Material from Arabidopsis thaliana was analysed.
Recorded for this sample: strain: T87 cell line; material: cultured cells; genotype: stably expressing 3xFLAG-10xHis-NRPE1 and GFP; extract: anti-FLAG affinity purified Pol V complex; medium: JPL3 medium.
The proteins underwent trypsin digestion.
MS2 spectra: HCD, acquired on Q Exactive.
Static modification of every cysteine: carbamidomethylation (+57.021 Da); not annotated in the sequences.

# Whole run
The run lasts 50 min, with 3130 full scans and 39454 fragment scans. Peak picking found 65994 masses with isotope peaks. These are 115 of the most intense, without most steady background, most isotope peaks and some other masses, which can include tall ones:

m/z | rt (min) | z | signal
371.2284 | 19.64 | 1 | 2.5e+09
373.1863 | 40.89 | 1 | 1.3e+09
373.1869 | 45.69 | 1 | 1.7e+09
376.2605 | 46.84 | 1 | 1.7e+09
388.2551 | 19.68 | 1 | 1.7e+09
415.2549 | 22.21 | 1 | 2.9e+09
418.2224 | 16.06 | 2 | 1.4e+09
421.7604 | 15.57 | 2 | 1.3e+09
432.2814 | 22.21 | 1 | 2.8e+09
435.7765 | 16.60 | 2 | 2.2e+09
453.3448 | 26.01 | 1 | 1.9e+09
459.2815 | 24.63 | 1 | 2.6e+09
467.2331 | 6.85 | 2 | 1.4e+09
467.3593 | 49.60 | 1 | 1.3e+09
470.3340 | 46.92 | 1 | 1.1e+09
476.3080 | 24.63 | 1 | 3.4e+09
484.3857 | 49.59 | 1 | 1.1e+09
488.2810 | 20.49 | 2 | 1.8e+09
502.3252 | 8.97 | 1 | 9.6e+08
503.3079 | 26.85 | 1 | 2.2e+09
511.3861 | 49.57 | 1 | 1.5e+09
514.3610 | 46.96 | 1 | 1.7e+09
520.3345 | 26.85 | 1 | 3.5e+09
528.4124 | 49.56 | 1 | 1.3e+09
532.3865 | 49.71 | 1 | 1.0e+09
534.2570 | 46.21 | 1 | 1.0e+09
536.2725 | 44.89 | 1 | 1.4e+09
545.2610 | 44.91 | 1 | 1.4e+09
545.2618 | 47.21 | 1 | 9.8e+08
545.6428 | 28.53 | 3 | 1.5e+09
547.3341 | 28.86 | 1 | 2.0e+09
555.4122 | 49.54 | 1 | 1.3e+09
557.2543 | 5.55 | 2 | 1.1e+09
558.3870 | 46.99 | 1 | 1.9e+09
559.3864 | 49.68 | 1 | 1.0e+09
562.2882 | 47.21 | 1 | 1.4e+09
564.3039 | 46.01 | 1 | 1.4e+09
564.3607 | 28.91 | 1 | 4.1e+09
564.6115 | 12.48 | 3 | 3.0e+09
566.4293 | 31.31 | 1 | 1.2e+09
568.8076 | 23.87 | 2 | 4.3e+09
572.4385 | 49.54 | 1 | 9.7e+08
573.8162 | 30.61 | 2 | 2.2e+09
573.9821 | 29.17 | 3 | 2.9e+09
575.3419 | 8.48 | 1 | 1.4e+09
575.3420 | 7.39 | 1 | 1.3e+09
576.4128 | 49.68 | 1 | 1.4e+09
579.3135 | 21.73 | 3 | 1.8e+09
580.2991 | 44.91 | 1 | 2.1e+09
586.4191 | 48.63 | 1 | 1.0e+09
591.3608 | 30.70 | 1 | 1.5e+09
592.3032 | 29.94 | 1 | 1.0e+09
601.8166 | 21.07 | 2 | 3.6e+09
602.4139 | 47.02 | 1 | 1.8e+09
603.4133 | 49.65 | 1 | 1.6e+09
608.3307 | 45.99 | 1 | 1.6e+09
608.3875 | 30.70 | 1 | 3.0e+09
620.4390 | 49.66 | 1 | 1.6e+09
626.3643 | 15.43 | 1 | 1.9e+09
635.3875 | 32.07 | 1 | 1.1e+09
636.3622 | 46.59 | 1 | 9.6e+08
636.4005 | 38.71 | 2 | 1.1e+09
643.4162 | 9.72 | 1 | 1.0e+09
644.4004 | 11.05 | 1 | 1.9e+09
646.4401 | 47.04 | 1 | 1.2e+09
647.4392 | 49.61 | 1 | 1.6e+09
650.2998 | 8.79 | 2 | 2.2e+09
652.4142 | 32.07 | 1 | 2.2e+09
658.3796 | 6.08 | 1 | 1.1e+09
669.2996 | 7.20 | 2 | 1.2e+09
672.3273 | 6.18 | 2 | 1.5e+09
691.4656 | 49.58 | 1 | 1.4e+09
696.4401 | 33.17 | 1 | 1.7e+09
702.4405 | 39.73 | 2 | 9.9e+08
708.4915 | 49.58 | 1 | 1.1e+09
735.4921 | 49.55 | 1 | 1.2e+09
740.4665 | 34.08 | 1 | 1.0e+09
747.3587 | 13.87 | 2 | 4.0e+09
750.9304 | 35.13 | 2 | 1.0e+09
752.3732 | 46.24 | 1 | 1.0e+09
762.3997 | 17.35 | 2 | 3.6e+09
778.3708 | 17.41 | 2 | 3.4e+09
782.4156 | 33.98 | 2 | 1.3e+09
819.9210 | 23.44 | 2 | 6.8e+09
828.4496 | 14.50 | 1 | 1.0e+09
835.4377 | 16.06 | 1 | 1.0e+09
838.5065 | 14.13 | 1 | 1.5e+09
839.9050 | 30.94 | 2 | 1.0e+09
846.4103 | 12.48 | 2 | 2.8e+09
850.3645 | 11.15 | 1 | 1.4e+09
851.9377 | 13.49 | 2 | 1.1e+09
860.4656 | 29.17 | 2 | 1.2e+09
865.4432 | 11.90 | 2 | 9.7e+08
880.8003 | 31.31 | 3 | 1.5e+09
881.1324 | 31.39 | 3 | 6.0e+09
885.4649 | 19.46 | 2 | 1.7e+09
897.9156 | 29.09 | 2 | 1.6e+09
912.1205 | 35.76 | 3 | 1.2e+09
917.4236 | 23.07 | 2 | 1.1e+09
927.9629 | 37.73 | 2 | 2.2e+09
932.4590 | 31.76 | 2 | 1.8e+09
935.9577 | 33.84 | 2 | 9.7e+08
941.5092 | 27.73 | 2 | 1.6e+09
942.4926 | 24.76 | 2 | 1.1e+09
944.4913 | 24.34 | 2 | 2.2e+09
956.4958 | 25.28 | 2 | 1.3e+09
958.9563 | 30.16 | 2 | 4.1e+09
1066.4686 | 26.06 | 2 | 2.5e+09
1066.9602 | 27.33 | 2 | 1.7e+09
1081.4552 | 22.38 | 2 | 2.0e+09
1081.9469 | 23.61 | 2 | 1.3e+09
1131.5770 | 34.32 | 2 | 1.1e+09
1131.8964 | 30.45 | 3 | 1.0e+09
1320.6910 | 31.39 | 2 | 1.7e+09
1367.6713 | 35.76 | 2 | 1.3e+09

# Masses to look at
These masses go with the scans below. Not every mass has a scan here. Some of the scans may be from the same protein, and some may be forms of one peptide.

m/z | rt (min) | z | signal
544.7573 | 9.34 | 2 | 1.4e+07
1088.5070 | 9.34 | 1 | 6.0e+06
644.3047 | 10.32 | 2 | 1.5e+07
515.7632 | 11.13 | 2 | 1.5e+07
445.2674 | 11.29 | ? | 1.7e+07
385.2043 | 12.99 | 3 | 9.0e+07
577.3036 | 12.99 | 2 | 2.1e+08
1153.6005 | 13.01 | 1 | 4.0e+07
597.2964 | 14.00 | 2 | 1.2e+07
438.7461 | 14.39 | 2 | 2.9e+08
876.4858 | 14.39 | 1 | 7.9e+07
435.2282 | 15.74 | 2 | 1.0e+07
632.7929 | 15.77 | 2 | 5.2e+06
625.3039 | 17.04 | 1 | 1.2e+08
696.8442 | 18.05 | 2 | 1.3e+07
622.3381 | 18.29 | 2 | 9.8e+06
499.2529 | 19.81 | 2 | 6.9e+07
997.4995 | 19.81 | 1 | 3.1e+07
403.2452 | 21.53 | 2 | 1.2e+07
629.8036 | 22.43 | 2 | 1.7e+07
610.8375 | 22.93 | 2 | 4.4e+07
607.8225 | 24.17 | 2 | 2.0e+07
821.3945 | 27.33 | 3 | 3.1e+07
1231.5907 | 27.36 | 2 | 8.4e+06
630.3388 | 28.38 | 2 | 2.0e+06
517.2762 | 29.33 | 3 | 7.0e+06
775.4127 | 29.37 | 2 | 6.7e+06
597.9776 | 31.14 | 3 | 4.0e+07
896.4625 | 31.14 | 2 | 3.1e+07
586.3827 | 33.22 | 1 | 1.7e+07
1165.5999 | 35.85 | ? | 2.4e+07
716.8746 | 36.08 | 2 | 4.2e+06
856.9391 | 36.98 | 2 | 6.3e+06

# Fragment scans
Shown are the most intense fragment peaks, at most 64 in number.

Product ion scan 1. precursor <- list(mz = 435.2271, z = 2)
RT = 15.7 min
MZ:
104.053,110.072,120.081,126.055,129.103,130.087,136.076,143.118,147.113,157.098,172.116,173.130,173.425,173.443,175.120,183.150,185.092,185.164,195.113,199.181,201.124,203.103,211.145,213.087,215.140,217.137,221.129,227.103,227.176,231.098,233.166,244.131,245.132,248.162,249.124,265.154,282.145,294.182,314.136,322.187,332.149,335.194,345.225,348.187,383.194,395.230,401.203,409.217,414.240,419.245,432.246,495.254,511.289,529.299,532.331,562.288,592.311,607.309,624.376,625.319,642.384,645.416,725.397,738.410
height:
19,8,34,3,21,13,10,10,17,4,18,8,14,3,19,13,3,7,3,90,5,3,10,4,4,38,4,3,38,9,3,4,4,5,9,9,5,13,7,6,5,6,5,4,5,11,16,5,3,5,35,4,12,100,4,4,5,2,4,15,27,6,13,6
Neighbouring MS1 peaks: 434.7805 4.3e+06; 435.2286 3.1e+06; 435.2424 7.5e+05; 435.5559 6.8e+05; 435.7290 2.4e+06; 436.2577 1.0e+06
Candidates, best first:
- MLTETFK [fairly high]
From: Polyadenylate-binding protein RBP45C (RBP45C, Q93W34)
Peaks accounted for: {"immonium M": 104.053, "immonium F": 120.081, "y1-H2O": 129.103, "y1-NH3": 130.087, "y1": 147.113, "a2": 217.137, "b2": 245.132, "y2": 294.182, "internal TET-H2O": 314.136, "internal TET": 332.149, "y3": 395.230, "y5-H2O": 607.309, "y5": 625.319, "y6": 738.410}
Likely also present: IILPPSTK, 2+, precursor 434.78. Ions: b2 227.176, y2 248.162, y3 335.194, y4 432.246, y5 529.299, y6 642.384

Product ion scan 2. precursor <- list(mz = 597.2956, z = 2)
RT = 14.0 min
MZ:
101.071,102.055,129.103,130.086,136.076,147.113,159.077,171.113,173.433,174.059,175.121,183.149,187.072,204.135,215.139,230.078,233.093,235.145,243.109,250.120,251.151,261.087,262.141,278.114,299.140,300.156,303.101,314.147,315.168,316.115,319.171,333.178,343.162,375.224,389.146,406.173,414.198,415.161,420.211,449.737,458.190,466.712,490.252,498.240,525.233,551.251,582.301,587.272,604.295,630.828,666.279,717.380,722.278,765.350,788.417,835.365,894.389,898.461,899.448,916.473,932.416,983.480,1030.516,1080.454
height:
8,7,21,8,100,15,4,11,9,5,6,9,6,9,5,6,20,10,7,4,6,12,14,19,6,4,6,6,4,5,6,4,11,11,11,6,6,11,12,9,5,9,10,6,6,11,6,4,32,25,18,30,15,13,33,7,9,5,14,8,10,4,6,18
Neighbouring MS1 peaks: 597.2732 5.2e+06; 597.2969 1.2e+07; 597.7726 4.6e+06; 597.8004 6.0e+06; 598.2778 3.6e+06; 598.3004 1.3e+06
Candidates, best first:
- YNQAINDLDK [high]
From: DNA-directed RNA polymerases II, IV and V subunit 11 (NRPB11, Q38859)
Peaks accounted for: {"immonium Q": 101.071, "y1-H2O": 129.103, "y1-NH3": 130.086, "immonium Y": 136.076, "y1": 147.113, "internal ND": 230.078, "internal NQ": 243.109, "a2": 250.120, "b2-NH3": 261.087, "y2": 262.141, "b2": 278.114, "internal NQA": 314.147, "internal IND": 343.162, "y3": 375.224, "b3-NH3": 389.146, "b3": 406.173, "internal AIND": 414.198, "y8-H2O²⁺": 449.737, "internal NDLD": 458.190, "y4": 490.252, "y5-NH3": 587.272, "y5": 604.295, "y6": 717.380, "y7": 788.417, "y8-H2O": 898.461, "y8-NH3": 899.448, "y8": 916.473, "y9": 1030.516}

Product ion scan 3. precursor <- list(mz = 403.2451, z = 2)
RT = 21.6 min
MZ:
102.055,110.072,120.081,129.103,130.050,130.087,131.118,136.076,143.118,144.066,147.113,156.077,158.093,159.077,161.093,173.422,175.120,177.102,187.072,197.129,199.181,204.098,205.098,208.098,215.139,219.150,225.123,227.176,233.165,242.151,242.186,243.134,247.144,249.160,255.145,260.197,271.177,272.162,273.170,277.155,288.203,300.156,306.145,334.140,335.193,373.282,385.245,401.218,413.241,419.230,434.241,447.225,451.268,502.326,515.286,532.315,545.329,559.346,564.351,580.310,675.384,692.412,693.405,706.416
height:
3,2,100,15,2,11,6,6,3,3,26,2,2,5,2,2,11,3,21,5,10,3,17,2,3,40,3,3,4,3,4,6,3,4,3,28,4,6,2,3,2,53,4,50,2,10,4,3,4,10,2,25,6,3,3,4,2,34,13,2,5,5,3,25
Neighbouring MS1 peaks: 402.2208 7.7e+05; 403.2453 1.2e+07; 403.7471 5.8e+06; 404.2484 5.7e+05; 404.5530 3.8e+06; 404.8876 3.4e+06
Candidates, best first:
- VFGELIK [high]
From: Pentatricopeptide repeat-containing protein At1g10270 (GRP23, Q9SY69) (or a close relative)
Peaks accounted for: {"immonium E": 102.055, "immonium F": 120.081, "y1-H2O": 129.103, "y1-NH3": 130.087, "y1": 147.113, "internal GE-CO": 159.077, "internal FG-CO": 177.102, "internal GE": 187.072, "internal LI-CO": 199.181, "internal FG": 205.098, "internal EL-CO": 215.139, "a2": 219.150, "internal EL-H2O": 225.123, "internal LI": 227.176, "y2-H2O": 242.186, "internal EL": 243.134, "b2": 247.144, "y2": 260.197, "internal GEL": 300.156, "internal FGE": 334.140, "y3": 373.282, "internal GELI": 413.241, "internal FGEL": 447.225, "y4": 502.326, "y5": 559.346, "y6": 706.416}

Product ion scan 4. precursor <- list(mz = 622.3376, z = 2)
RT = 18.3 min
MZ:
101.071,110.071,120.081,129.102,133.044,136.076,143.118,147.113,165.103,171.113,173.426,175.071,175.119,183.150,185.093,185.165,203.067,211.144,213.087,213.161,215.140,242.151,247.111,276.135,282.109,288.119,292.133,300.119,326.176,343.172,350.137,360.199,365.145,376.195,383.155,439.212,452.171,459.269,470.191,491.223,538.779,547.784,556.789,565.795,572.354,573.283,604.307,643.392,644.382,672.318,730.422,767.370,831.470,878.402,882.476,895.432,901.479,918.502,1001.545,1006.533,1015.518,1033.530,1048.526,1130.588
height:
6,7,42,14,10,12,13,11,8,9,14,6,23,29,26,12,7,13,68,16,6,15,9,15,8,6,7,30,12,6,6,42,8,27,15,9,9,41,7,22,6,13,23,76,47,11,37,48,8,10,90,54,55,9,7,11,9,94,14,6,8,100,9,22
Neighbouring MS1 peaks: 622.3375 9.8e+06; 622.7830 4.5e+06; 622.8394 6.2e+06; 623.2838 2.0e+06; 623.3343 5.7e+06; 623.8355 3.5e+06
Candidates, best first:
- LPDSTSALVGQR [high]
From: Pentatricopeptide repeat-containing protein At1g10270 (GRP23, Q9SY69)
Peaks accounted for: {"immonium Q": 101.071, "internal DS-CO": 175.071, "y1": 175.119, "a2": 183.150, "internal PD-CO": 185.093, "internal LV-CO": 185.165, "internal DS": 203.067, "b2": 211.144, "internal PD": 213.087, "internal LV": 213.161, "internal PDS-H2O": 282.109, "internal PDS": 300.119, "b3": 326.176, "y3-NH3": 343.172, "y3": 360.199, "y4": 459.269, "y11-H2O²⁺": 556.789, "y11²⁺": 565.795, "y5": 572.354, "y6": 643.392, "b7": 672.318, "y7": 730.422, "y8": 831.470, "y9-NH3": 901.479, "y9": 918.502, "y10-H2O": 1015.518, "y10": 1033.530, "y11": 1130.588}

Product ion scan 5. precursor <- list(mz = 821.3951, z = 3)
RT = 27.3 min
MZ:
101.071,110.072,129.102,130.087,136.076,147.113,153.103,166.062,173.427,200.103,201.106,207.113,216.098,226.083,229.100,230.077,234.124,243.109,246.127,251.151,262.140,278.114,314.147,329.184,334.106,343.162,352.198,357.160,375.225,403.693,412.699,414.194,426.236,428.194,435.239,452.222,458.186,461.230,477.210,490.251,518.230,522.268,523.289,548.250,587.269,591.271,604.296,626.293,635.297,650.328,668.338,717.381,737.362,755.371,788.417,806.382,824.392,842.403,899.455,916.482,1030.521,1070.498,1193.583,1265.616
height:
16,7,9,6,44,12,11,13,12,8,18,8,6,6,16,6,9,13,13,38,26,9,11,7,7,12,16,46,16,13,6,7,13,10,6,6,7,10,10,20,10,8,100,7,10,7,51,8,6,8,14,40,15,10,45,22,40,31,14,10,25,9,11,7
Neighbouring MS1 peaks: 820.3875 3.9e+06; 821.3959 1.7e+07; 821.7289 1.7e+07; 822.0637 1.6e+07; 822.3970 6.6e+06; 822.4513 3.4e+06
Compared with scan 2, the neutral mass is about 1268.59 Da heavier. The peaks in common include that scan's y2, y3, y4, y5, y6, y7, y8 and y9.
Candidates, best first:
- IHTTSQSSPMQAYNQAINDLDK [high]
From: DNA-directed RNA polymerases II, IV and V subunit 11 (NRPB11, Q38859)
Peaks accounted for: {"immonium Q": 101.071, "immonium H": 110.072, "y1-H2O": 129.102, "y1-NH3": 130.087, "immonium Y": 136.076, "y1": 147.113, "internal QA": 200.103, "internal PM-CO": 201.106, "internal SQ": 216.098, "internal PM": 229.100, "internal ND": 230.077, "internal NQ": 243.109, "b2": 251.151, "y2": 262.140, "internal YN": 278.114, "internal NQA": 314.147, "internal IND": 343.162, "b3": 352.198, "internal PMQ": 357.160, "y3": 375.225, "b8-H2O²⁺": 412.699, "b4-H2O": 435.239, "internal NDLD": 458.186, "b9-H2O²⁺": 461.230, "internal QAYN": 477.210, "y4": 490.251, "b5-H2O": 522.268, "y5-NH3": 587.269, "b11-NH3²⁺": 591.271, "y5": 604.296, "b12-H2O²⁺": 626.293, "b12²⁺": 635.297, "b6-H2O": 650.328, "b6": 668.338, "y6": 717.381, "b7-H2O": 737.362, "b7": 755.371, "y7": 788.417, "b8-H2O": 824.392, "b8": 842.403, "y8-NH3": 899.455, "y8": 916.482, "y9": 1030.521, "b10": 1070.498, "y10": 1193.583}

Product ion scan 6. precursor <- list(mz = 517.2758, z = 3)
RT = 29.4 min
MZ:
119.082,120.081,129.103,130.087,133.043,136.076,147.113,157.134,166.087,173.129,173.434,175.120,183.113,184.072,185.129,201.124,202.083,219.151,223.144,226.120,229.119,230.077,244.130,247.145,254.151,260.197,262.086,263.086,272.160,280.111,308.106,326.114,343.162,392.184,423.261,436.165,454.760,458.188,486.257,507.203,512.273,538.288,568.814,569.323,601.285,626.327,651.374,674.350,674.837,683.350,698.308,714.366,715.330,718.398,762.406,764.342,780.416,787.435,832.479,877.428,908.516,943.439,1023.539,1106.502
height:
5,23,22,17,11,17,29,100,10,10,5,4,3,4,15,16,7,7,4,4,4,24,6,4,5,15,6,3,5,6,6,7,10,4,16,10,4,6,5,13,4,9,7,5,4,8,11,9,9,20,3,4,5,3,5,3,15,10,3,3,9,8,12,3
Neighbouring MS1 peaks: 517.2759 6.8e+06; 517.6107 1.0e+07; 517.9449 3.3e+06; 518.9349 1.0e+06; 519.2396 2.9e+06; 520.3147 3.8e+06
Candidates, best first:
- AINDLDKELDYLK [high]
From: DNA-directed RNA polymerases II, IV and V subunit 11 (NRPB11, Q38859)
Peaks accounted for: {"y1-H2O": 129.103, "y1-NH3": 130.087, "immonium Y": 136.076, "y1": 147.113, "a2": 157.134, "b2": 185.129, "internal DL-CO": 201.124, "internal ND-CO": 202.083, "internal DL": 229.119, "internal ND": 230.077, "internal DK": 244.130, "y2": 260.197, "internal IND": 343.162, "internal LDY": 392.184, "y3": 423.261, "y7²⁺": 454.760, "internal NDLD": 458.188, "internal LDKE": 486.257, "y8²⁺": 512.273, "y4": 538.288, "y9²⁺": 568.814, "y10²⁺": 626.327, "y5": 651.374, "y11-H2O²⁺": 674.350, "y11-NH3²⁺": 674.837, "y11²⁺": 683.350, "y6-H2O": 762.406, "y6": 780.416, "y7": 908.516, "y8": 1023.539}

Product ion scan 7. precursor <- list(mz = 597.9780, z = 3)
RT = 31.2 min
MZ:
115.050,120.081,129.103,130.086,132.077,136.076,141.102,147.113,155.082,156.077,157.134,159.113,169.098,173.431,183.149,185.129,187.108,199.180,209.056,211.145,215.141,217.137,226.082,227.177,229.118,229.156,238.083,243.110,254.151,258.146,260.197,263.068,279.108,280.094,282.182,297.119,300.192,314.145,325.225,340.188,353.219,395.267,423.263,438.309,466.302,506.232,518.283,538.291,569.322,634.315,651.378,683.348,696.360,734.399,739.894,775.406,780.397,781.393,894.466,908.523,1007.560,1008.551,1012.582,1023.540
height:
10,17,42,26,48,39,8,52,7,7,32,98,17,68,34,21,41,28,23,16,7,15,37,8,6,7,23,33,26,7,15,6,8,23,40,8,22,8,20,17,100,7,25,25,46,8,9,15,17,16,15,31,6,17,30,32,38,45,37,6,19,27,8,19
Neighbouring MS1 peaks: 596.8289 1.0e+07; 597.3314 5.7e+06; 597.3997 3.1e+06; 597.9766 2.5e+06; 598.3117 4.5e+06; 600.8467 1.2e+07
Compared with scan 6, the neutral mass is about 242.11 Da heavier. Recurring here: that scan's y1, y2, y3, y4, y5, y7, y8 and y11²⁺.
Candidates, best first:
- NQAINDLDKELDYLK [high]
From: DNA-directed RNA polymerases II, IV and V subunit 11 (NRPB11, Q38859)
Peaks accounted for: {"y1-H2O": 129.103, "y1-NH3": 130.086, "immonium Y": 136.076, "y1": 147.113, "b2-NH3": 226.082, "b2": 243.110, "y2": 260.197, "b3-NH3": 297.119, "b3": 314.145, "y3": 423.263, "y4": 538.291, "y5": 651.378, "y11²⁺": 683.348, "y12²⁺": 739.894, "y13²⁺": 775.406, "y7": 908.523, "y8": 1023.540}

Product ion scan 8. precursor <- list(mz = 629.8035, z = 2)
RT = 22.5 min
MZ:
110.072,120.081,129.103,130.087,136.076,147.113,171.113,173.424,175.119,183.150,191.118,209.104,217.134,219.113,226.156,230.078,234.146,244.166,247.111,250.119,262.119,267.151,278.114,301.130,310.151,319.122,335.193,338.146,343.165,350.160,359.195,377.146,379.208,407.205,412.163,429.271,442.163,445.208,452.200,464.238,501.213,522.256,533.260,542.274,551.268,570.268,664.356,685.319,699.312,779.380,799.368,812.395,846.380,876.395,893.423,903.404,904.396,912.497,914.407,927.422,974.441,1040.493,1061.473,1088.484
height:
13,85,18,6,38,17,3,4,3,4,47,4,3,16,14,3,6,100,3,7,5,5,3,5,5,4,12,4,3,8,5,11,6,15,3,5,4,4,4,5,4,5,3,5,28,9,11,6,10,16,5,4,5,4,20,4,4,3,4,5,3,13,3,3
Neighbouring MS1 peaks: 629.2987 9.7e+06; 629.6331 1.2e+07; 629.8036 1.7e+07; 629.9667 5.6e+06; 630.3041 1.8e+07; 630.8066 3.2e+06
Candidates, best first:
- AFFNDISETSK [high]
From: NAD(P)-binding Rossmann-fold superfamily protein (At3g20790, A0A384L043)
Peaks accounted for: {"immonium F": 120.081, "y1-H2O": 129.103, "y1-NH3": 130.087, "y1": 147.113, "a2": 191.118, "b2": 219.113, "internal ND": 230.078, "y2": 234.146, "internal FN": 262.119, "y3": 335.193, "internal NDI": 343.165, "internal FND": 377.146, "y4": 464.238, "y5-H2O": 533.260, "y5": 551.268, "y6": 664.356, "y7": 779.380, "y8-NH3": 876.395, "y8": 893.423, "y9": 1040.493}

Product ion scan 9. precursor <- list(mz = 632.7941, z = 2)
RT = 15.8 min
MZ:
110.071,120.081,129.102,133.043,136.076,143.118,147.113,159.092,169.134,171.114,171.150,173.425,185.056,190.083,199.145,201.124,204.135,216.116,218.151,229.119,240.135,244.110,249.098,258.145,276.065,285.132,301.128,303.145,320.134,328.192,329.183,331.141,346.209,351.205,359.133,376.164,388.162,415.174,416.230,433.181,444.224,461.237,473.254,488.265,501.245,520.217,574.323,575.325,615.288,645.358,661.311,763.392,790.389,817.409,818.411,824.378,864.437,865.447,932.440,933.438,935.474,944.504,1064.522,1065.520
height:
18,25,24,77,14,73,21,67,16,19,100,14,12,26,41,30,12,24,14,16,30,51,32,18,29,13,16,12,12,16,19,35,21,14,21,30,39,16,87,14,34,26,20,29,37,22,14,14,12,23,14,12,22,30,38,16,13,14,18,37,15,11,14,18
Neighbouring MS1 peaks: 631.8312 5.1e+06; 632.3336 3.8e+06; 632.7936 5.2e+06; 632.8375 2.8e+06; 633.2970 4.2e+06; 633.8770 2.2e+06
Candidates, best first:
- GLCDGDALDQAK via the M+2 peak [high]
From: Pentatricopeptide repeat-containing protein At1g10270 (GRP23, Q9SY69)
Peaks accounted for: {"y1-H2O": 129.102, "immonium C(cam)": 133.043, "a2": 143.118, "y1": 147.113, "b2": 171.114, "y2-NH3": 201.124, "y2": 218.151, "a3": 303.145, "y3-NH3": 329.183, "b3": 331.141, "y3": 346.209, "y4": 461.237, "y5": 574.323, "y5 M+1": 575.325, "y6": 645.358, "y8": 817.409, "y8 M+1": 818.411, "y9": 932.440, "y9 M+1": 933.438}

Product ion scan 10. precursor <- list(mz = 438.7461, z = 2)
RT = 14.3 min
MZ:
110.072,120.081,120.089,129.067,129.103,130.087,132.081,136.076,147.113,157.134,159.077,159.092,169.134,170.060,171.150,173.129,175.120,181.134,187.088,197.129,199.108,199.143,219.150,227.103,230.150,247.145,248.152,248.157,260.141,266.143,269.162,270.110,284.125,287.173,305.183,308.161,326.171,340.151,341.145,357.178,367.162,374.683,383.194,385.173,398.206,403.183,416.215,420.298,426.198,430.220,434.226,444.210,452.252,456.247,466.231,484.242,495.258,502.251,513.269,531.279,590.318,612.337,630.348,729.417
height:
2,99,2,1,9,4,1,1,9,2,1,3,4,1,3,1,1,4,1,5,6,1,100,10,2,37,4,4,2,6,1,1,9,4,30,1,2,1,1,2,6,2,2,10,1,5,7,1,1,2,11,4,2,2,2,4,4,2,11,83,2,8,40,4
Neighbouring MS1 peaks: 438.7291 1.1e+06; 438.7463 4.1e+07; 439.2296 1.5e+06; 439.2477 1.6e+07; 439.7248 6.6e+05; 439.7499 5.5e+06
Candidates, best first:
- FVVPEGTK [high]
From: DNA-directed RNA polymerases II, IV and V subunit 11 (NRPB11, Q38859)
Peaks accounted for: {"immonium F": 120.081, "y1-H2O": 129.103, "y1-NH3": 130.087, "y1": 147.113, "internal GT": 159.077, "internal VP-CO": 169.134, "internal VV-CO": 171.150, "internal VP": 197.129, "internal PE-CO": 199.108, "internal VV": 199.143, "a2": 219.150, "internal PE": 227.103, "y2-H2O": 230.150, "b2": 247.145, "y5²⁺": 266.143, "internal PEG": 284.125, "y3-H2O": 287.173, "y3": 305.183, "internal VPE-H2O": 308.161, "internal VPE": 326.171, "internal VPEG": 383.194, "internal PEGT": 385.173, "y4-H2O": 416.215, "y4": 434.226, "y5-H2O": 513.269, "y5": 531.279, "y6-H2O": 612.337, "y6": 630.348, "y7": 729.417}

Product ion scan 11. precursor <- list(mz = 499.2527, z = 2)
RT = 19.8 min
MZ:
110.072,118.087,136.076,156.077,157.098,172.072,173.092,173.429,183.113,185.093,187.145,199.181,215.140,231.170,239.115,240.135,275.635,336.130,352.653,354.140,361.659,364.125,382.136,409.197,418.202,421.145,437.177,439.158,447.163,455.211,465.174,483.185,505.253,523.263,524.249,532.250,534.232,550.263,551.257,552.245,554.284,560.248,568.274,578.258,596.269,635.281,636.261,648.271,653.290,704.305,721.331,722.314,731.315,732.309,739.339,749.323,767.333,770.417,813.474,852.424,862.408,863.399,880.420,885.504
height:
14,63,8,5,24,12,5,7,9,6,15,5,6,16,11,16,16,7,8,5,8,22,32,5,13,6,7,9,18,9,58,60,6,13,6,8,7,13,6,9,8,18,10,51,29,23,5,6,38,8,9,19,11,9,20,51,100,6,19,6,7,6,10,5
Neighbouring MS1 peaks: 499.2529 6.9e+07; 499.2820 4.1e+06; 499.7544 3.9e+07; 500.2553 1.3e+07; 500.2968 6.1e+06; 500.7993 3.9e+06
Candidates, best first:
- EDHTIGNIV [high]
From: DNA-directed RNA polymerases II, IV and V subunit 11 (NRPB11, Q38859)
Peaks accounted for: {"immonium H": 110.072, "y1": 118.087, "internal GN": 172.072, "internal TI-CO": 187.145, "internal TI": 215.140, "y2": 231.170, "internal HT": 239.115, "a3": 354.140, "b3-H2O": 364.125, "b3": 382.136, "b4-H2O": 465.174, "b4": 483.185, "a5": 568.274, "b5-H2O": 578.258, "b5": 596.269, "b6-H2O": 635.281, "b6": 653.290, "a7": 739.339, "b7-H2O": 749.323, "b7": 767.333, "a8": 852.424, "b8-H2O": 862.408, "b8-NH3": 863.399, "b8": 880.420}

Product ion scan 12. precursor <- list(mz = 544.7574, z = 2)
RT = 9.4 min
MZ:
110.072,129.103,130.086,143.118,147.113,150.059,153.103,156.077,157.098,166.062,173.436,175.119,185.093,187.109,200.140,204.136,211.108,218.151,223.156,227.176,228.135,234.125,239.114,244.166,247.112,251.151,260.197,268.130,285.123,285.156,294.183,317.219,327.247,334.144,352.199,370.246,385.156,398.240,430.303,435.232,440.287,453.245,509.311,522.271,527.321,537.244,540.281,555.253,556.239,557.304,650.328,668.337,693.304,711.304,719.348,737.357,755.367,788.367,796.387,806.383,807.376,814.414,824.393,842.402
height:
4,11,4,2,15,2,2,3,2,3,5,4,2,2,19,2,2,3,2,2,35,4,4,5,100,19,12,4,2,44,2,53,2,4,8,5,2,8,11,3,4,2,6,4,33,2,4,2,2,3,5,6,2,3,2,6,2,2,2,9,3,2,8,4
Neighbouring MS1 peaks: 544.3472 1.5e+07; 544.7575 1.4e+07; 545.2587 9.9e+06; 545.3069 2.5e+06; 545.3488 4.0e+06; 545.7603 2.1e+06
Relative to scan 5, this peptide measures about 1373.66 Da lighter. The peaks in common include that scan's b2, b3, b6, b7 and b8.
Candidates, best first:
- IHTTSQSSPM [high]
From: DNA-directed RNA polymerases II, IV and V subunit 11 (NRPB11, Q38859)
Peaks accounted for: {"immonium H": 110.072, "y1": 150.059, "a2": 223.156, "y2": 247.112, "b2": 251.151, "y3": 334.144, "b3": 352.199, "b4-H2O": 435.232, "b4": 453.245, "b5-H2O": 522.271, "b5": 540.281, "b6-H2O": 650.328, "b6": 668.337, "b7-H2O": 737.357, "b7": 755.367, "b8-H2O": 824.393, "b8": 842.402}

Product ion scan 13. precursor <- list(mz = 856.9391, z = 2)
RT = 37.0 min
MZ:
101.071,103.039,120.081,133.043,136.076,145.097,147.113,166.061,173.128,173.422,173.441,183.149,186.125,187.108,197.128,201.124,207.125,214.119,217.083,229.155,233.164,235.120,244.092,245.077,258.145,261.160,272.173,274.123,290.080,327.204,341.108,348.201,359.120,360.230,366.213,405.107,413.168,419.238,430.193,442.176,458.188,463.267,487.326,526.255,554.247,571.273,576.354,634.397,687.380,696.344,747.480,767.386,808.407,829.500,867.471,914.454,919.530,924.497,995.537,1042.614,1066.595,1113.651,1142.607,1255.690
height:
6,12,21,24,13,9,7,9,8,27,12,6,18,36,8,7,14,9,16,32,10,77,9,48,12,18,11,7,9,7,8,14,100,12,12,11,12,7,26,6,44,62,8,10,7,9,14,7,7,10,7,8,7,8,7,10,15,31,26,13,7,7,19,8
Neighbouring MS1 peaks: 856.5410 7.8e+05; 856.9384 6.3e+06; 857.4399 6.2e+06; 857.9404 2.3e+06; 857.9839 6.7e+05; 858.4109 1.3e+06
Candidates, best first:
- DENVLFAGYQLPHPL [high]
From: DNA-directed RNA polymerases II, IV and V subunit 11 (NRPB11, Q38859)
Peaks accounted for: {"immonium Q": 101.071, "immonium F": 120.081, "immonium Y": 136.076, "internal NV-CO": 186.125, "internal PH-CO": 207.125, "internal NV": 214.119, "a2": 217.083, "y2": 229.155, "internal LF-CO": 233.164, "internal PH": 235.120, "internal EN": 244.092, "b2": 245.077, "internal LF": 261.160, "internal NVL": 327.204, "b3-H2O": 341.108, "y3-H2O": 348.201, "b3": 359.120, "internal VLF": 360.230, "y3": 366.213, "a4": 430.193, "b4": 458.188, "y4": 463.267, "b5-NH3": 554.247, "b5": 571.273, "y5": 576.354, "y6-NH3": 687.380, "y7": 867.471, "y8": 924.497, "y9": 995.537, "y10": 1142.607, "y11": 1255.690}

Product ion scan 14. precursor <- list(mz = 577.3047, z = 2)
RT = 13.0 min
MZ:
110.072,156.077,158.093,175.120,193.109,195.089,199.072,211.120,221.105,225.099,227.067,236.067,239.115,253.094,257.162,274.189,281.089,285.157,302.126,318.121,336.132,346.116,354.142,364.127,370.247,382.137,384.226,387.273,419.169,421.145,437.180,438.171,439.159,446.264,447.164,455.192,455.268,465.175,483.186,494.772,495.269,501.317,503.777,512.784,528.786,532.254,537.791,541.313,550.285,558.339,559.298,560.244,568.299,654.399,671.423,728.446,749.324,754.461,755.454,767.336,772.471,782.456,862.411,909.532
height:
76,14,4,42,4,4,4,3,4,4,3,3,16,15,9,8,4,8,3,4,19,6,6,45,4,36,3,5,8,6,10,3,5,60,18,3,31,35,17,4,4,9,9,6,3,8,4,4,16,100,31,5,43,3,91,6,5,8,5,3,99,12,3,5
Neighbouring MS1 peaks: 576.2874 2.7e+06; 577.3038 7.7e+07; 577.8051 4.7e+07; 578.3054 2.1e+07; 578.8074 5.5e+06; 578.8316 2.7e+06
Compared with scan 11, the neutral mass is about 156.10 Da heavier. The peaks in common include scan 11's b3, b4 and b7. Moved by the same mass: that scan's y1 to 274.189 (y2 here), y2 to 387.273 (y3 here).
Candidates, best first:
- EDHTIGNIVR [high]
From: DNA-directed RNA polymerases II, IV and V subunit 11 (NRPB11, Q38859)
Peaks accounted for: {"immonium H": 110.072, "y1-NH3": 158.093, "y1": 175.120, "internal HT-CO": 211.120, "internal HT-H2O": 221.105, "internal DH-CO": 225.099, "b2-H2O": 227.067, "internal HT": 239.115, "internal DH": 253.094, "y2-NH3": 257.162, "y2": 274.189, "internal IGN": 285.157, "a3": 354.142, "b3-H2O": 364.127, "y3-NH3": 370.247, "b3": 382.137, "internal GNIV": 384.226, "y3": 387.273, "y8-H2O²⁺": 446.264, "a4": 455.192, "y8²⁺": 455.268, "b4-H2O": 465.175, "b4": 483.186, "y4": 501.317, "y9-H2O²⁺": 503.777, "y9²⁺": 512.784, "y5-NH3": 541.313, "y5": 558.339, "precursor-H2O²⁺": 568.299, "y6-NH3": 654.399, "y6": 671.423, "b7-H2O": 749.324, "y7-H2O": 754.461, "b7": 767.336, "y7": 772.471, "b8-H2O": 862.411, "y8": 909.532}

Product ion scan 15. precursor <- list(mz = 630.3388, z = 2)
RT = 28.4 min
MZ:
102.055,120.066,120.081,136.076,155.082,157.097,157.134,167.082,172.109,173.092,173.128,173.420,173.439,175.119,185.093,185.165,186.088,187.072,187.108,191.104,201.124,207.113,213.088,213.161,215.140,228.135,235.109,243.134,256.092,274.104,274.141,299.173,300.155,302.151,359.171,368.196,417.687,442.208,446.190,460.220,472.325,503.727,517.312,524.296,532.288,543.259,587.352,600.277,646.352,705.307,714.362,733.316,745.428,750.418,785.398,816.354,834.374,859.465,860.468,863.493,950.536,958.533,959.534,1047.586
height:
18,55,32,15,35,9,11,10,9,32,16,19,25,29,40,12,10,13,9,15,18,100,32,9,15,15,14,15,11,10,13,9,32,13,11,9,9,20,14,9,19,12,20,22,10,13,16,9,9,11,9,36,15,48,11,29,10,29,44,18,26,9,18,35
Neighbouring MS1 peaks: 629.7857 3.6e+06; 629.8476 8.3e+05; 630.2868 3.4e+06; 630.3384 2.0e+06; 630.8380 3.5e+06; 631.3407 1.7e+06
Candidates, best first:
- PDPSIYDVVVR [high]
From: Pentatricopeptide repeat-containing protein At1g10270 (GRP23, Q9SY69)
Peaks accounted for: {"immonium Y": 136.076, "y1": 175.119, "a2": 185.093, "b2": 213.088, "y4": 472.325, "y9²⁺": 524.296, "y5": 587.352, "y6": 750.418, "y7": 863.493, "y8": 950.536, "y9": 1047.586}

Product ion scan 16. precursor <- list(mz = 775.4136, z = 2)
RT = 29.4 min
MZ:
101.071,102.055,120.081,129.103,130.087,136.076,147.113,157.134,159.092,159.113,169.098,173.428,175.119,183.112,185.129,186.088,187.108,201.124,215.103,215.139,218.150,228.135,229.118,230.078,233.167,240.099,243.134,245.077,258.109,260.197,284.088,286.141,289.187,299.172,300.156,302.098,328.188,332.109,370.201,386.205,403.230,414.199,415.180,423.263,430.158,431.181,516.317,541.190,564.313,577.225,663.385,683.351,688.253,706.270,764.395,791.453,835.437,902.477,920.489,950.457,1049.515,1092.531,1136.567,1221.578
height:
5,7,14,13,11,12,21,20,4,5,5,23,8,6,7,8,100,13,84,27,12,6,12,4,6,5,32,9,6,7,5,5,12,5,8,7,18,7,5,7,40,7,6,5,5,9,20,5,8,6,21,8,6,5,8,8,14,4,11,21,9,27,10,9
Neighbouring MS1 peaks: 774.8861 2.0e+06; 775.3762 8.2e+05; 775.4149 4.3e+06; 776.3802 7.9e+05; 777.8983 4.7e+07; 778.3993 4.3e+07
Same neutral mass as scan 6, in a different charge state and at about the same time. The peaks in common include scan 6's b2, y1, y2, y3 and y11²⁺.
Candidates, best first:
- AINDLDKELDYLK [medium]
From: DNA-directed RNA polymerases II, IV and V subunit 11 (NRPB11, Q38859), if the peptide is right
Peaks accounted for: {"immonium E": 102.055, "y1-H2O": 129.103, "y1-NH3": 130.087, "immonium Y": 136.076, "y1": 147.113, "a2": 157.134, "b2": 185.129, "y2": 260.197, "b3": 299.172, "a4": 386.205, "b4": 414.199, "y3": 423.263, "y11²⁺": 683.351}

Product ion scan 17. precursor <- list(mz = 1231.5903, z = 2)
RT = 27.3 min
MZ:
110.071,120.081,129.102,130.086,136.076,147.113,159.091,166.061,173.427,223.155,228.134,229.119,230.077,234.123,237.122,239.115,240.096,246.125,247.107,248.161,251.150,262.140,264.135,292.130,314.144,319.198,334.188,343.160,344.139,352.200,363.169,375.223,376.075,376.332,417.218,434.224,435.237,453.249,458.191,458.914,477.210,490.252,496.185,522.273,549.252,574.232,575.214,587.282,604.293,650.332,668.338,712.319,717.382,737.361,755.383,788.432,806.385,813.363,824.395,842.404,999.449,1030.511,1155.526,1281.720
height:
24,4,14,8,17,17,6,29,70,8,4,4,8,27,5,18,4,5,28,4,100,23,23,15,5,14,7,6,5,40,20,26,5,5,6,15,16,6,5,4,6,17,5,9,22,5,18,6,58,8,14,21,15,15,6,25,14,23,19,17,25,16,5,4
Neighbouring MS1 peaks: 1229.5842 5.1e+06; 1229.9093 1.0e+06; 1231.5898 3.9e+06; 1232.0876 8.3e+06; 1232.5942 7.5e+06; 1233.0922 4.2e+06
Same neutral mass as scan 5, at another charge and at about the same time. Shared peaks include scan 5's b8, y1, y2, y3, y4, y5, y6 and y9.
Candidates, best first:
- IHTTSQSSPMQAYNQAINDLDK [high]
From: DNA-directed RNA polymerases II, IV and V subunit 11 (NRPB11, Q38859)
Peaks accounted for: {"immonium H": 110.071, "y1-H2O": 129.102, "y1-NH3": 130.086, "immonium Y": 136.076, "y1": 147.113, "a2": 223.155, "internal IN": 228.134, "internal DL": 229.119, "internal ND": 230.077, "internal HT": 239.115, "b2": 251.150, "y2": 262.140, "b3-H2O": 334.188, "internal IND": 343.160, "b3": 352.200, "internal QAY": 363.169, "y3": 375.223, "b4-H2O": 435.237, "b4": 453.249, "internal NDLD": 458.191, "internal QAYN": 477.210, "y4": 490.252, "b5-H2O": 522.273, "y5": 604.293, "b6-H2O": 650.332, "b6": 668.338, "y6": 717.382, "b7-H2O": 737.361, "b7": 755.383, "b8-H2O": 824.395, "b8": 842.404, "y9": 1030.511}

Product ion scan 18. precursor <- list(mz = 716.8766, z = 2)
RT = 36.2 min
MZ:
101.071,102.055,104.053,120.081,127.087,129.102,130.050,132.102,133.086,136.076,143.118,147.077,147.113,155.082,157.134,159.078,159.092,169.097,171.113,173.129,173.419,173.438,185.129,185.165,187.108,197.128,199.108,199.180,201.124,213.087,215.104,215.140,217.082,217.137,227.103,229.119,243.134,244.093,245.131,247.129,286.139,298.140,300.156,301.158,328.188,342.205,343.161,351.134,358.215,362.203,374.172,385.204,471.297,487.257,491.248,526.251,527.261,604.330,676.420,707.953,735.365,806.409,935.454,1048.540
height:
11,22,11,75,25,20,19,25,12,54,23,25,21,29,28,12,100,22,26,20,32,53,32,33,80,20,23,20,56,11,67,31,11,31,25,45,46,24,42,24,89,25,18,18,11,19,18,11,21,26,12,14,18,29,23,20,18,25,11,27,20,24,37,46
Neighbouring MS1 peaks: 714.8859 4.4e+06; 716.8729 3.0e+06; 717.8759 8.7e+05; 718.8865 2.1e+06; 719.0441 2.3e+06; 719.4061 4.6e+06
Candidates, best first:
- DVAVLEAMLESGAK [high]
From: NAD(P)-binding Rossmann-fold superfamily protein (At3g20790, A0A384L043)
Peaks accounted for: {"immonium E": 102.055, "immonium M": 104.053, "y1-H2O": 129.102, "y1": 147.113, "a2": 187.108, "y2-NH3": 201.124, "b2": 215.104, "b3": 286.139, "internal VLE": 342.205, "y4": 362.203, "internal MLE": 374.172, "b4": 385.204, "y5": 491.248, "y6": 604.330, "y7": 735.365, "y8": 806.409, "y9": 935.454, "y10": 1048.540}

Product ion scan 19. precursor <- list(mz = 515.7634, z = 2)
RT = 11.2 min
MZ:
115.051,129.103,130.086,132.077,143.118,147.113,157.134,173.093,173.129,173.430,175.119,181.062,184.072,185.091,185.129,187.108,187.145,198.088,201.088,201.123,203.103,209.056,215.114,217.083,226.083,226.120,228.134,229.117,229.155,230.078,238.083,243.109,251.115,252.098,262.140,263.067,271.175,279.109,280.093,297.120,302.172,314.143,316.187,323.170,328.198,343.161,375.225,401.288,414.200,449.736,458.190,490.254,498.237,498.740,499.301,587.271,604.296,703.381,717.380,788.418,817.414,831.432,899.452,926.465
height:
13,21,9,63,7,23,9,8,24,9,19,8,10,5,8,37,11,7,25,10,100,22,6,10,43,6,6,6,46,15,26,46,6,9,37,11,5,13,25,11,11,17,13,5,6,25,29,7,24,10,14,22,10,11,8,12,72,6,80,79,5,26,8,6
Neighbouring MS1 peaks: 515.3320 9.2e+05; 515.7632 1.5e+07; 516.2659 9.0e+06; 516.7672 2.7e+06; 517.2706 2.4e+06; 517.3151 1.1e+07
Against scan 2, this peptide measures about 163.06 Da lighter. Shared peaks include that scan's y1, y2, y3, y4, y5, y6 and y7. Shifted by that mass: scan 2's b3 to 243.109 (b2 here).
Candidates, best first:
- NQAINDLDK [high]
From: DNA-directed RNA polymerases II, IV and V subunit 11 (NRPB11, Q38859)
Peaks accounted for: {"y1-H2O": 129.103, "y1-NH3": 130.086, "y1": 147.113, "a2": 215.114, "b2-NH3": 226.083, "b2": 243.109, "y2": 262.140, "b3-NH3": 297.120, "b3": 314.143, "internal IND": 343.161, "y3": 375.225, "internal AIND": 414.200, "y8-H2O²⁺": 449.736, "internal NDLD": 458.190, "y4": 490.254, "y5-NH3": 587.271, "y5": 604.296, "y6": 717.380, "y7": 788.418, "y8-NH3": 899.452}

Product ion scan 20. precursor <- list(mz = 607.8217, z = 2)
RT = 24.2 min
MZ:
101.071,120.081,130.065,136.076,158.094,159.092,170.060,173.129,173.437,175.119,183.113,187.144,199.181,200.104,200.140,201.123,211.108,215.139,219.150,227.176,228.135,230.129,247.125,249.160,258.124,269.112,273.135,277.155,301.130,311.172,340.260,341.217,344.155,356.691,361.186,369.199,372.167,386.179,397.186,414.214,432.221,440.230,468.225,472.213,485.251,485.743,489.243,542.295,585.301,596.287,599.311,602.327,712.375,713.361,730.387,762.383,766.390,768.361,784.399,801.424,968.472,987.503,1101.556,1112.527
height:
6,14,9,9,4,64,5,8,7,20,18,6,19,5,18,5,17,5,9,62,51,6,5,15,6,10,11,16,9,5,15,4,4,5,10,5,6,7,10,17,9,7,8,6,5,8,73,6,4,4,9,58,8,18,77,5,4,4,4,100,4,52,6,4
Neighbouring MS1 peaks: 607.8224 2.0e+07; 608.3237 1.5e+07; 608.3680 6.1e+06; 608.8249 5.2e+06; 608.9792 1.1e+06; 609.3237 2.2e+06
Candidates, best first:
- LNWAQLGAGER [high]
From: Polyadenylate-binding protein RBP45C (RBP45C, Q93W34)
Peaks accounted for: {"immonium Q": 101.071, "y1-NH3": 158.094, "immonium W": 159.092, "y1": 175.119, "internal AQ": 200.104, "a2": 200.140, "b2-NH3": 211.108, "b2": 228.135, "internal WA-CO": 230.129, "internal WA": 258.124, "internal NW-CO": 273.135, "internal NW": 301.130, "y3-NH3": 344.155, "y7-H2O²⁺": 356.691, "y3": 361.186, "internal NWA": 372.167, "b3-NH3": 397.186, "b3": 414.214, "y4": 432.221, "b4-NH3": 468.225, "y5-NH3": 472.213, "b4": 485.251, "y9-NH3²⁺": 485.743, "y5": 489.243, "y6-NH3": 585.301, "b5-NH3": 596.287, "precursor-NH3²⁺": 599.311, "y6": 602.327, "y7-H2O": 712.375, "y7-NH3": 713.361, "y7": 730.387, "b7-NH3": 766.390, "y8-NH3": 784.399, "y8": 801.424, "y9": 987.503, "y10": 1101.556}

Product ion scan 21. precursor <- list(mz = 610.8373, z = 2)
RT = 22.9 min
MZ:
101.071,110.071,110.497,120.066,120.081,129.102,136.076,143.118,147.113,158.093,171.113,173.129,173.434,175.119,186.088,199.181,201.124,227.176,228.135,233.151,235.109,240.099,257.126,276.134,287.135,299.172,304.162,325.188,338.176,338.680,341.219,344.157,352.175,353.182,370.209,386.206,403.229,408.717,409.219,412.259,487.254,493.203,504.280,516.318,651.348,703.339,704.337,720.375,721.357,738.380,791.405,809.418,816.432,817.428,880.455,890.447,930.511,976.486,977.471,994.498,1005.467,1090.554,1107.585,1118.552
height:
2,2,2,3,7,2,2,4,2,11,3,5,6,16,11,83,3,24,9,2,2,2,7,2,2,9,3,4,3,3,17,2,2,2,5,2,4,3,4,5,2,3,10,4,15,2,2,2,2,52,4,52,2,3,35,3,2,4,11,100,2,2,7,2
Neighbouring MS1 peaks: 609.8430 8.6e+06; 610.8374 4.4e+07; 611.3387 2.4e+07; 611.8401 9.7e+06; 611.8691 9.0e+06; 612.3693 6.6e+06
Candidates, best first:
- IINAASFTVER [high]
From: DNA-directed RNA polymerases II, IV and V subunit 11 (NRPB11, Q38859)
Peaks accounted for: {"immonium F": 120.081, "y1-NH3": 158.093, "internal TV-CO": 173.129, "y1": 175.119, "internal NA": 186.088, "a2": 199.181, "internal TV": 201.124, "b2": 227.176, "internal IN": 228.135, "internal SF": 235.109, "internal NAA": 257.126, "y2-NH3": 287.135, "internal INA": 299.172, "y2": 304.162, "b3": 341.219, "internal NAAS": 344.157, "internal INAA": 370.209, "y3-NH3": 386.206, "y3": 403.229, "b4": 412.259, "y4-NH3": 487.254, "y4": 504.280, "y5": 651.348, "y6-H2O": 720.375, "y6-NH3": 721.357, "y6": 738.380, "y7-H2O": 791.405, "y7": 809.418, "y8": 880.455, "y9-H2O": 976.486, "y9-NH3": 977.471, "y9": 994.498, "y10-NH3": 1090.554, "y10": 1107.585}

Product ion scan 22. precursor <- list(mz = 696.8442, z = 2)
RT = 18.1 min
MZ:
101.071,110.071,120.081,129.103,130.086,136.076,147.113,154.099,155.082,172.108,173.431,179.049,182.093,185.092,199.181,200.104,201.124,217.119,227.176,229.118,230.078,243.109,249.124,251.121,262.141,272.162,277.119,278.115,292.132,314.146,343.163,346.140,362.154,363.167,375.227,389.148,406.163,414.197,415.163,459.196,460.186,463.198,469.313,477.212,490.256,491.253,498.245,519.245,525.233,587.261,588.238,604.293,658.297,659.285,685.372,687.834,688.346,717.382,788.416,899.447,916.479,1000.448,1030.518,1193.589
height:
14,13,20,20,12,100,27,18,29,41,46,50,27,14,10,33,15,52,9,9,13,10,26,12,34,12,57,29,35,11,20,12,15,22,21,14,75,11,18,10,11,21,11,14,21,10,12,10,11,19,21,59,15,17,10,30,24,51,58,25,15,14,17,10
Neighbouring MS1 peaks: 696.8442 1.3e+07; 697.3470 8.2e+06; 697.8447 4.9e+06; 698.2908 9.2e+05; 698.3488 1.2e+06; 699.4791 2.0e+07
Relative to scan 2, this peptide measures about 199.10 Da heavier. Recurring here: that scan's y2, y3, y4, y5, y6, y7, y8 and y9. Shifted by that mass: that scan's b2 to 477.212 (b4 here).
Candidates, best first:
- QAYNQAINDLDK [high]
From: DNA-directed RNA polymerases II, IV and V subunit 11 (NRPB11, Q38859)
Peaks accounted for: {"a1": 101.071, "y1-H2O": 129.103, "y1-NH3": 130.086, "immonium Y": 136.076, "y1": 147.113, "a2": 172.108, "b2-H2O": 182.093, "b2": 200.104, "internal DL-CO": 201.124, "internal DL": 229.118, "internal ND": 230.078, "internal NQ": 243.109, "y2": 262.141, "internal YN": 278.115, "internal NQA": 314.146, "internal IND": 343.163, "b3-NH3": 346.140, "b3": 363.167, "y3": 375.227, "internal AIND": 414.197, "b4-H2O": 459.196, "b4-NH3": 460.186, "b4": 477.212, "y4": 490.256, "b5-H2O": 587.261, "b5-NH3": 588.238, "y5": 604.293, "b6-H2O": 658.297, "b6-NH3": 659.285, "precursor-H2O²⁺": 687.834, "y6": 717.382, "y7": 788.416, "y8-NH3": 899.447, "y8": 916.479, "b9-H2O": 1000.448, "y9": 1030.518, "y10": 1193.589}

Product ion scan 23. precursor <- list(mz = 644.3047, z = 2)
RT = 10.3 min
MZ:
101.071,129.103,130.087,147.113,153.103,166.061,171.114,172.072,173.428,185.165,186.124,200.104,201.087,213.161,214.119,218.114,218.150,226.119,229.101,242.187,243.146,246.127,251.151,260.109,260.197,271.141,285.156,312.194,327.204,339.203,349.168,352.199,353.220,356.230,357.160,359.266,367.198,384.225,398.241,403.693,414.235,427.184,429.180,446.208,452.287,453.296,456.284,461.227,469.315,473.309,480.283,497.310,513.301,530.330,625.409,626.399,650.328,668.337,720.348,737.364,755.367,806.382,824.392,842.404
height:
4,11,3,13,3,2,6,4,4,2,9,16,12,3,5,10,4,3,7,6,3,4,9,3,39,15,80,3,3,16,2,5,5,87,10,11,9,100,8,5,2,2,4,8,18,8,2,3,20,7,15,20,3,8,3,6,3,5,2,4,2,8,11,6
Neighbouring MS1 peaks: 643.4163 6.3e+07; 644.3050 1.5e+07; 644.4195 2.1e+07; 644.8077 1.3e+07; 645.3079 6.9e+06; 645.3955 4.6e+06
Against scan 12, the neutral mass is about 199.09 Da heavier. Shared peaks include that scan's b2, b3, b6, b7 and b8. Shifted by that mass: that scan's y2 to 446.208 (y4 here).
Candidates, best first:
- IHTTSQSSPMQA [fairly high]
From: DNA-directed RNA polymerases II, IV and V subunit 11 (NRPB11, Q38859)
Peaks accounted for: {"immonium Q": 101.071, "y2-H2O": 200.104, "y2-NH3": 201.087, "y2": 218.114, "b2": 251.151, "b3": 352.199, "y4-NH3": 429.180, "y4": 446.208, "b9-H2O²⁺": 461.227, "b6-H2O": 650.328, "b6": 668.337, "b7-H2O": 737.364, "b7": 755.367, "b8-H2O": 824.392, "b8": 842.404}

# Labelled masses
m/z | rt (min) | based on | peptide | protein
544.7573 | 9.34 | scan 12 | IHTTSQSSPM | NRPB11
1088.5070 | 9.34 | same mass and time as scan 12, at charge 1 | IHTTSQSSPM | NRPB11
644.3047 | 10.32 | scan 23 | IHTTSQSSPMQA | NRPB11
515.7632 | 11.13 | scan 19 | NQAINDLDK | NRPB11
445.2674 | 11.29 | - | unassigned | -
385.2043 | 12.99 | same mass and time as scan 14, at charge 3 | EDHTIGNIVR | NRPB11
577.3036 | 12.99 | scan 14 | EDHTIGNIVR | NRPB11
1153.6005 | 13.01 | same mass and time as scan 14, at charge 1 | EDHTIGNIVR | NRPB11
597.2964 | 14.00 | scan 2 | YNQAINDLDK | NRPB11
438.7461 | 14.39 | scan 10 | FVVPEGTK | NRPB11
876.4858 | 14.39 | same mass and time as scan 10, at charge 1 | FVVPEGTK | NRPB11
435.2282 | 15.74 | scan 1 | MLTETFK | RBP45C
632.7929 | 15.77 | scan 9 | GLCDGDALDQAK via the M+2 peak | GRP23
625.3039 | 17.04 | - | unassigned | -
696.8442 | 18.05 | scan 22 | QAYNQAINDLDK | NRPB11
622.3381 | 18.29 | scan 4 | LPDSTSALVGQR | GRP23
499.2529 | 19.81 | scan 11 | EDHTIGNIV | NRPB11
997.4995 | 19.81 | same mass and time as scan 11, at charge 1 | EDHTIGNIV | NRPB11
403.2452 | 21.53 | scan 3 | VFGELIK | GRP23 (or a close relative)
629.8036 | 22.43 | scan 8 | AFFNDISETSK | NAD(P)-binding Rossmann-fold superfamily protein (A0A384L043)
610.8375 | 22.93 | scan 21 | IINAASFTVER | NRPB11
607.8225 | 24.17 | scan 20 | LNWAQLGAGER | RBP45C
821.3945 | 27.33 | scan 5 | IHTTSQSSPMQAYNQAINDLDK | NRPB11
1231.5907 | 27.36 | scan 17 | IHTTSQSSPMQAYNQAINDLDK | NRPB11
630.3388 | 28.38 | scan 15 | PDPSIYDVVVR | GRP23
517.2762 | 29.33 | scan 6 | AINDLDKELDYLK | NRPB11
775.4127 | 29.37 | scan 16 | AINDLDKELDYLK (uncertain) | NRPB11, if the peptide is right
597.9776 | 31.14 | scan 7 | NQAINDLDKELDYLK | NRPB11
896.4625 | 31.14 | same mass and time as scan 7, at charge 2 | NQAINDLDKELDYLK | NRPB11
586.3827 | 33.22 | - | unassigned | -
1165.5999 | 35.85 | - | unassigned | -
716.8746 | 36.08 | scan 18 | DVAVLEAMLESGAK | NAD(P)-binding Rossmann-fold superfamily protein (A0A384L043)
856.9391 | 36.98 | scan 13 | DENVLFAGYQLPHPL | NRPB11

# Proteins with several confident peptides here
- Scans 1 and 20: 2 peptides of Polyadenylate-binding protein RBP45C (RBP45C, Q93W34). These scans cover residues 155-165 and 188-194 of its 415 residues.
- Scans 2, 5, 6, 7, 10, 11, 12, 13, 14, 17, 19, 21, 22 and 23: 13 peptides of DNA-directed RNA polymerases II, IV and V subunit 11 (NRPB11, Q38859). These scans cover residues 10-17, 27-47, 53-67 and 75-102 of its 116 residues. Scan 16 may belong here too.
- Scans 3, 4, 9 and 15: 4 peptides of Pentatricopeptide repeat-containing protein At1g10270 (GRP23, Q9SY69). These scans cover residues 134-145, 512-518 and 539-561 of its 913 residues. 1 of the peptides could also come from a close relative.
- Scans 8 and 18: 2 peptides of NAD(P)-binding Rossmann-fold superfamily protein (At3g20790, A0A384L043). These scans cover residues 308-318 and 332-345 of its 355 residues.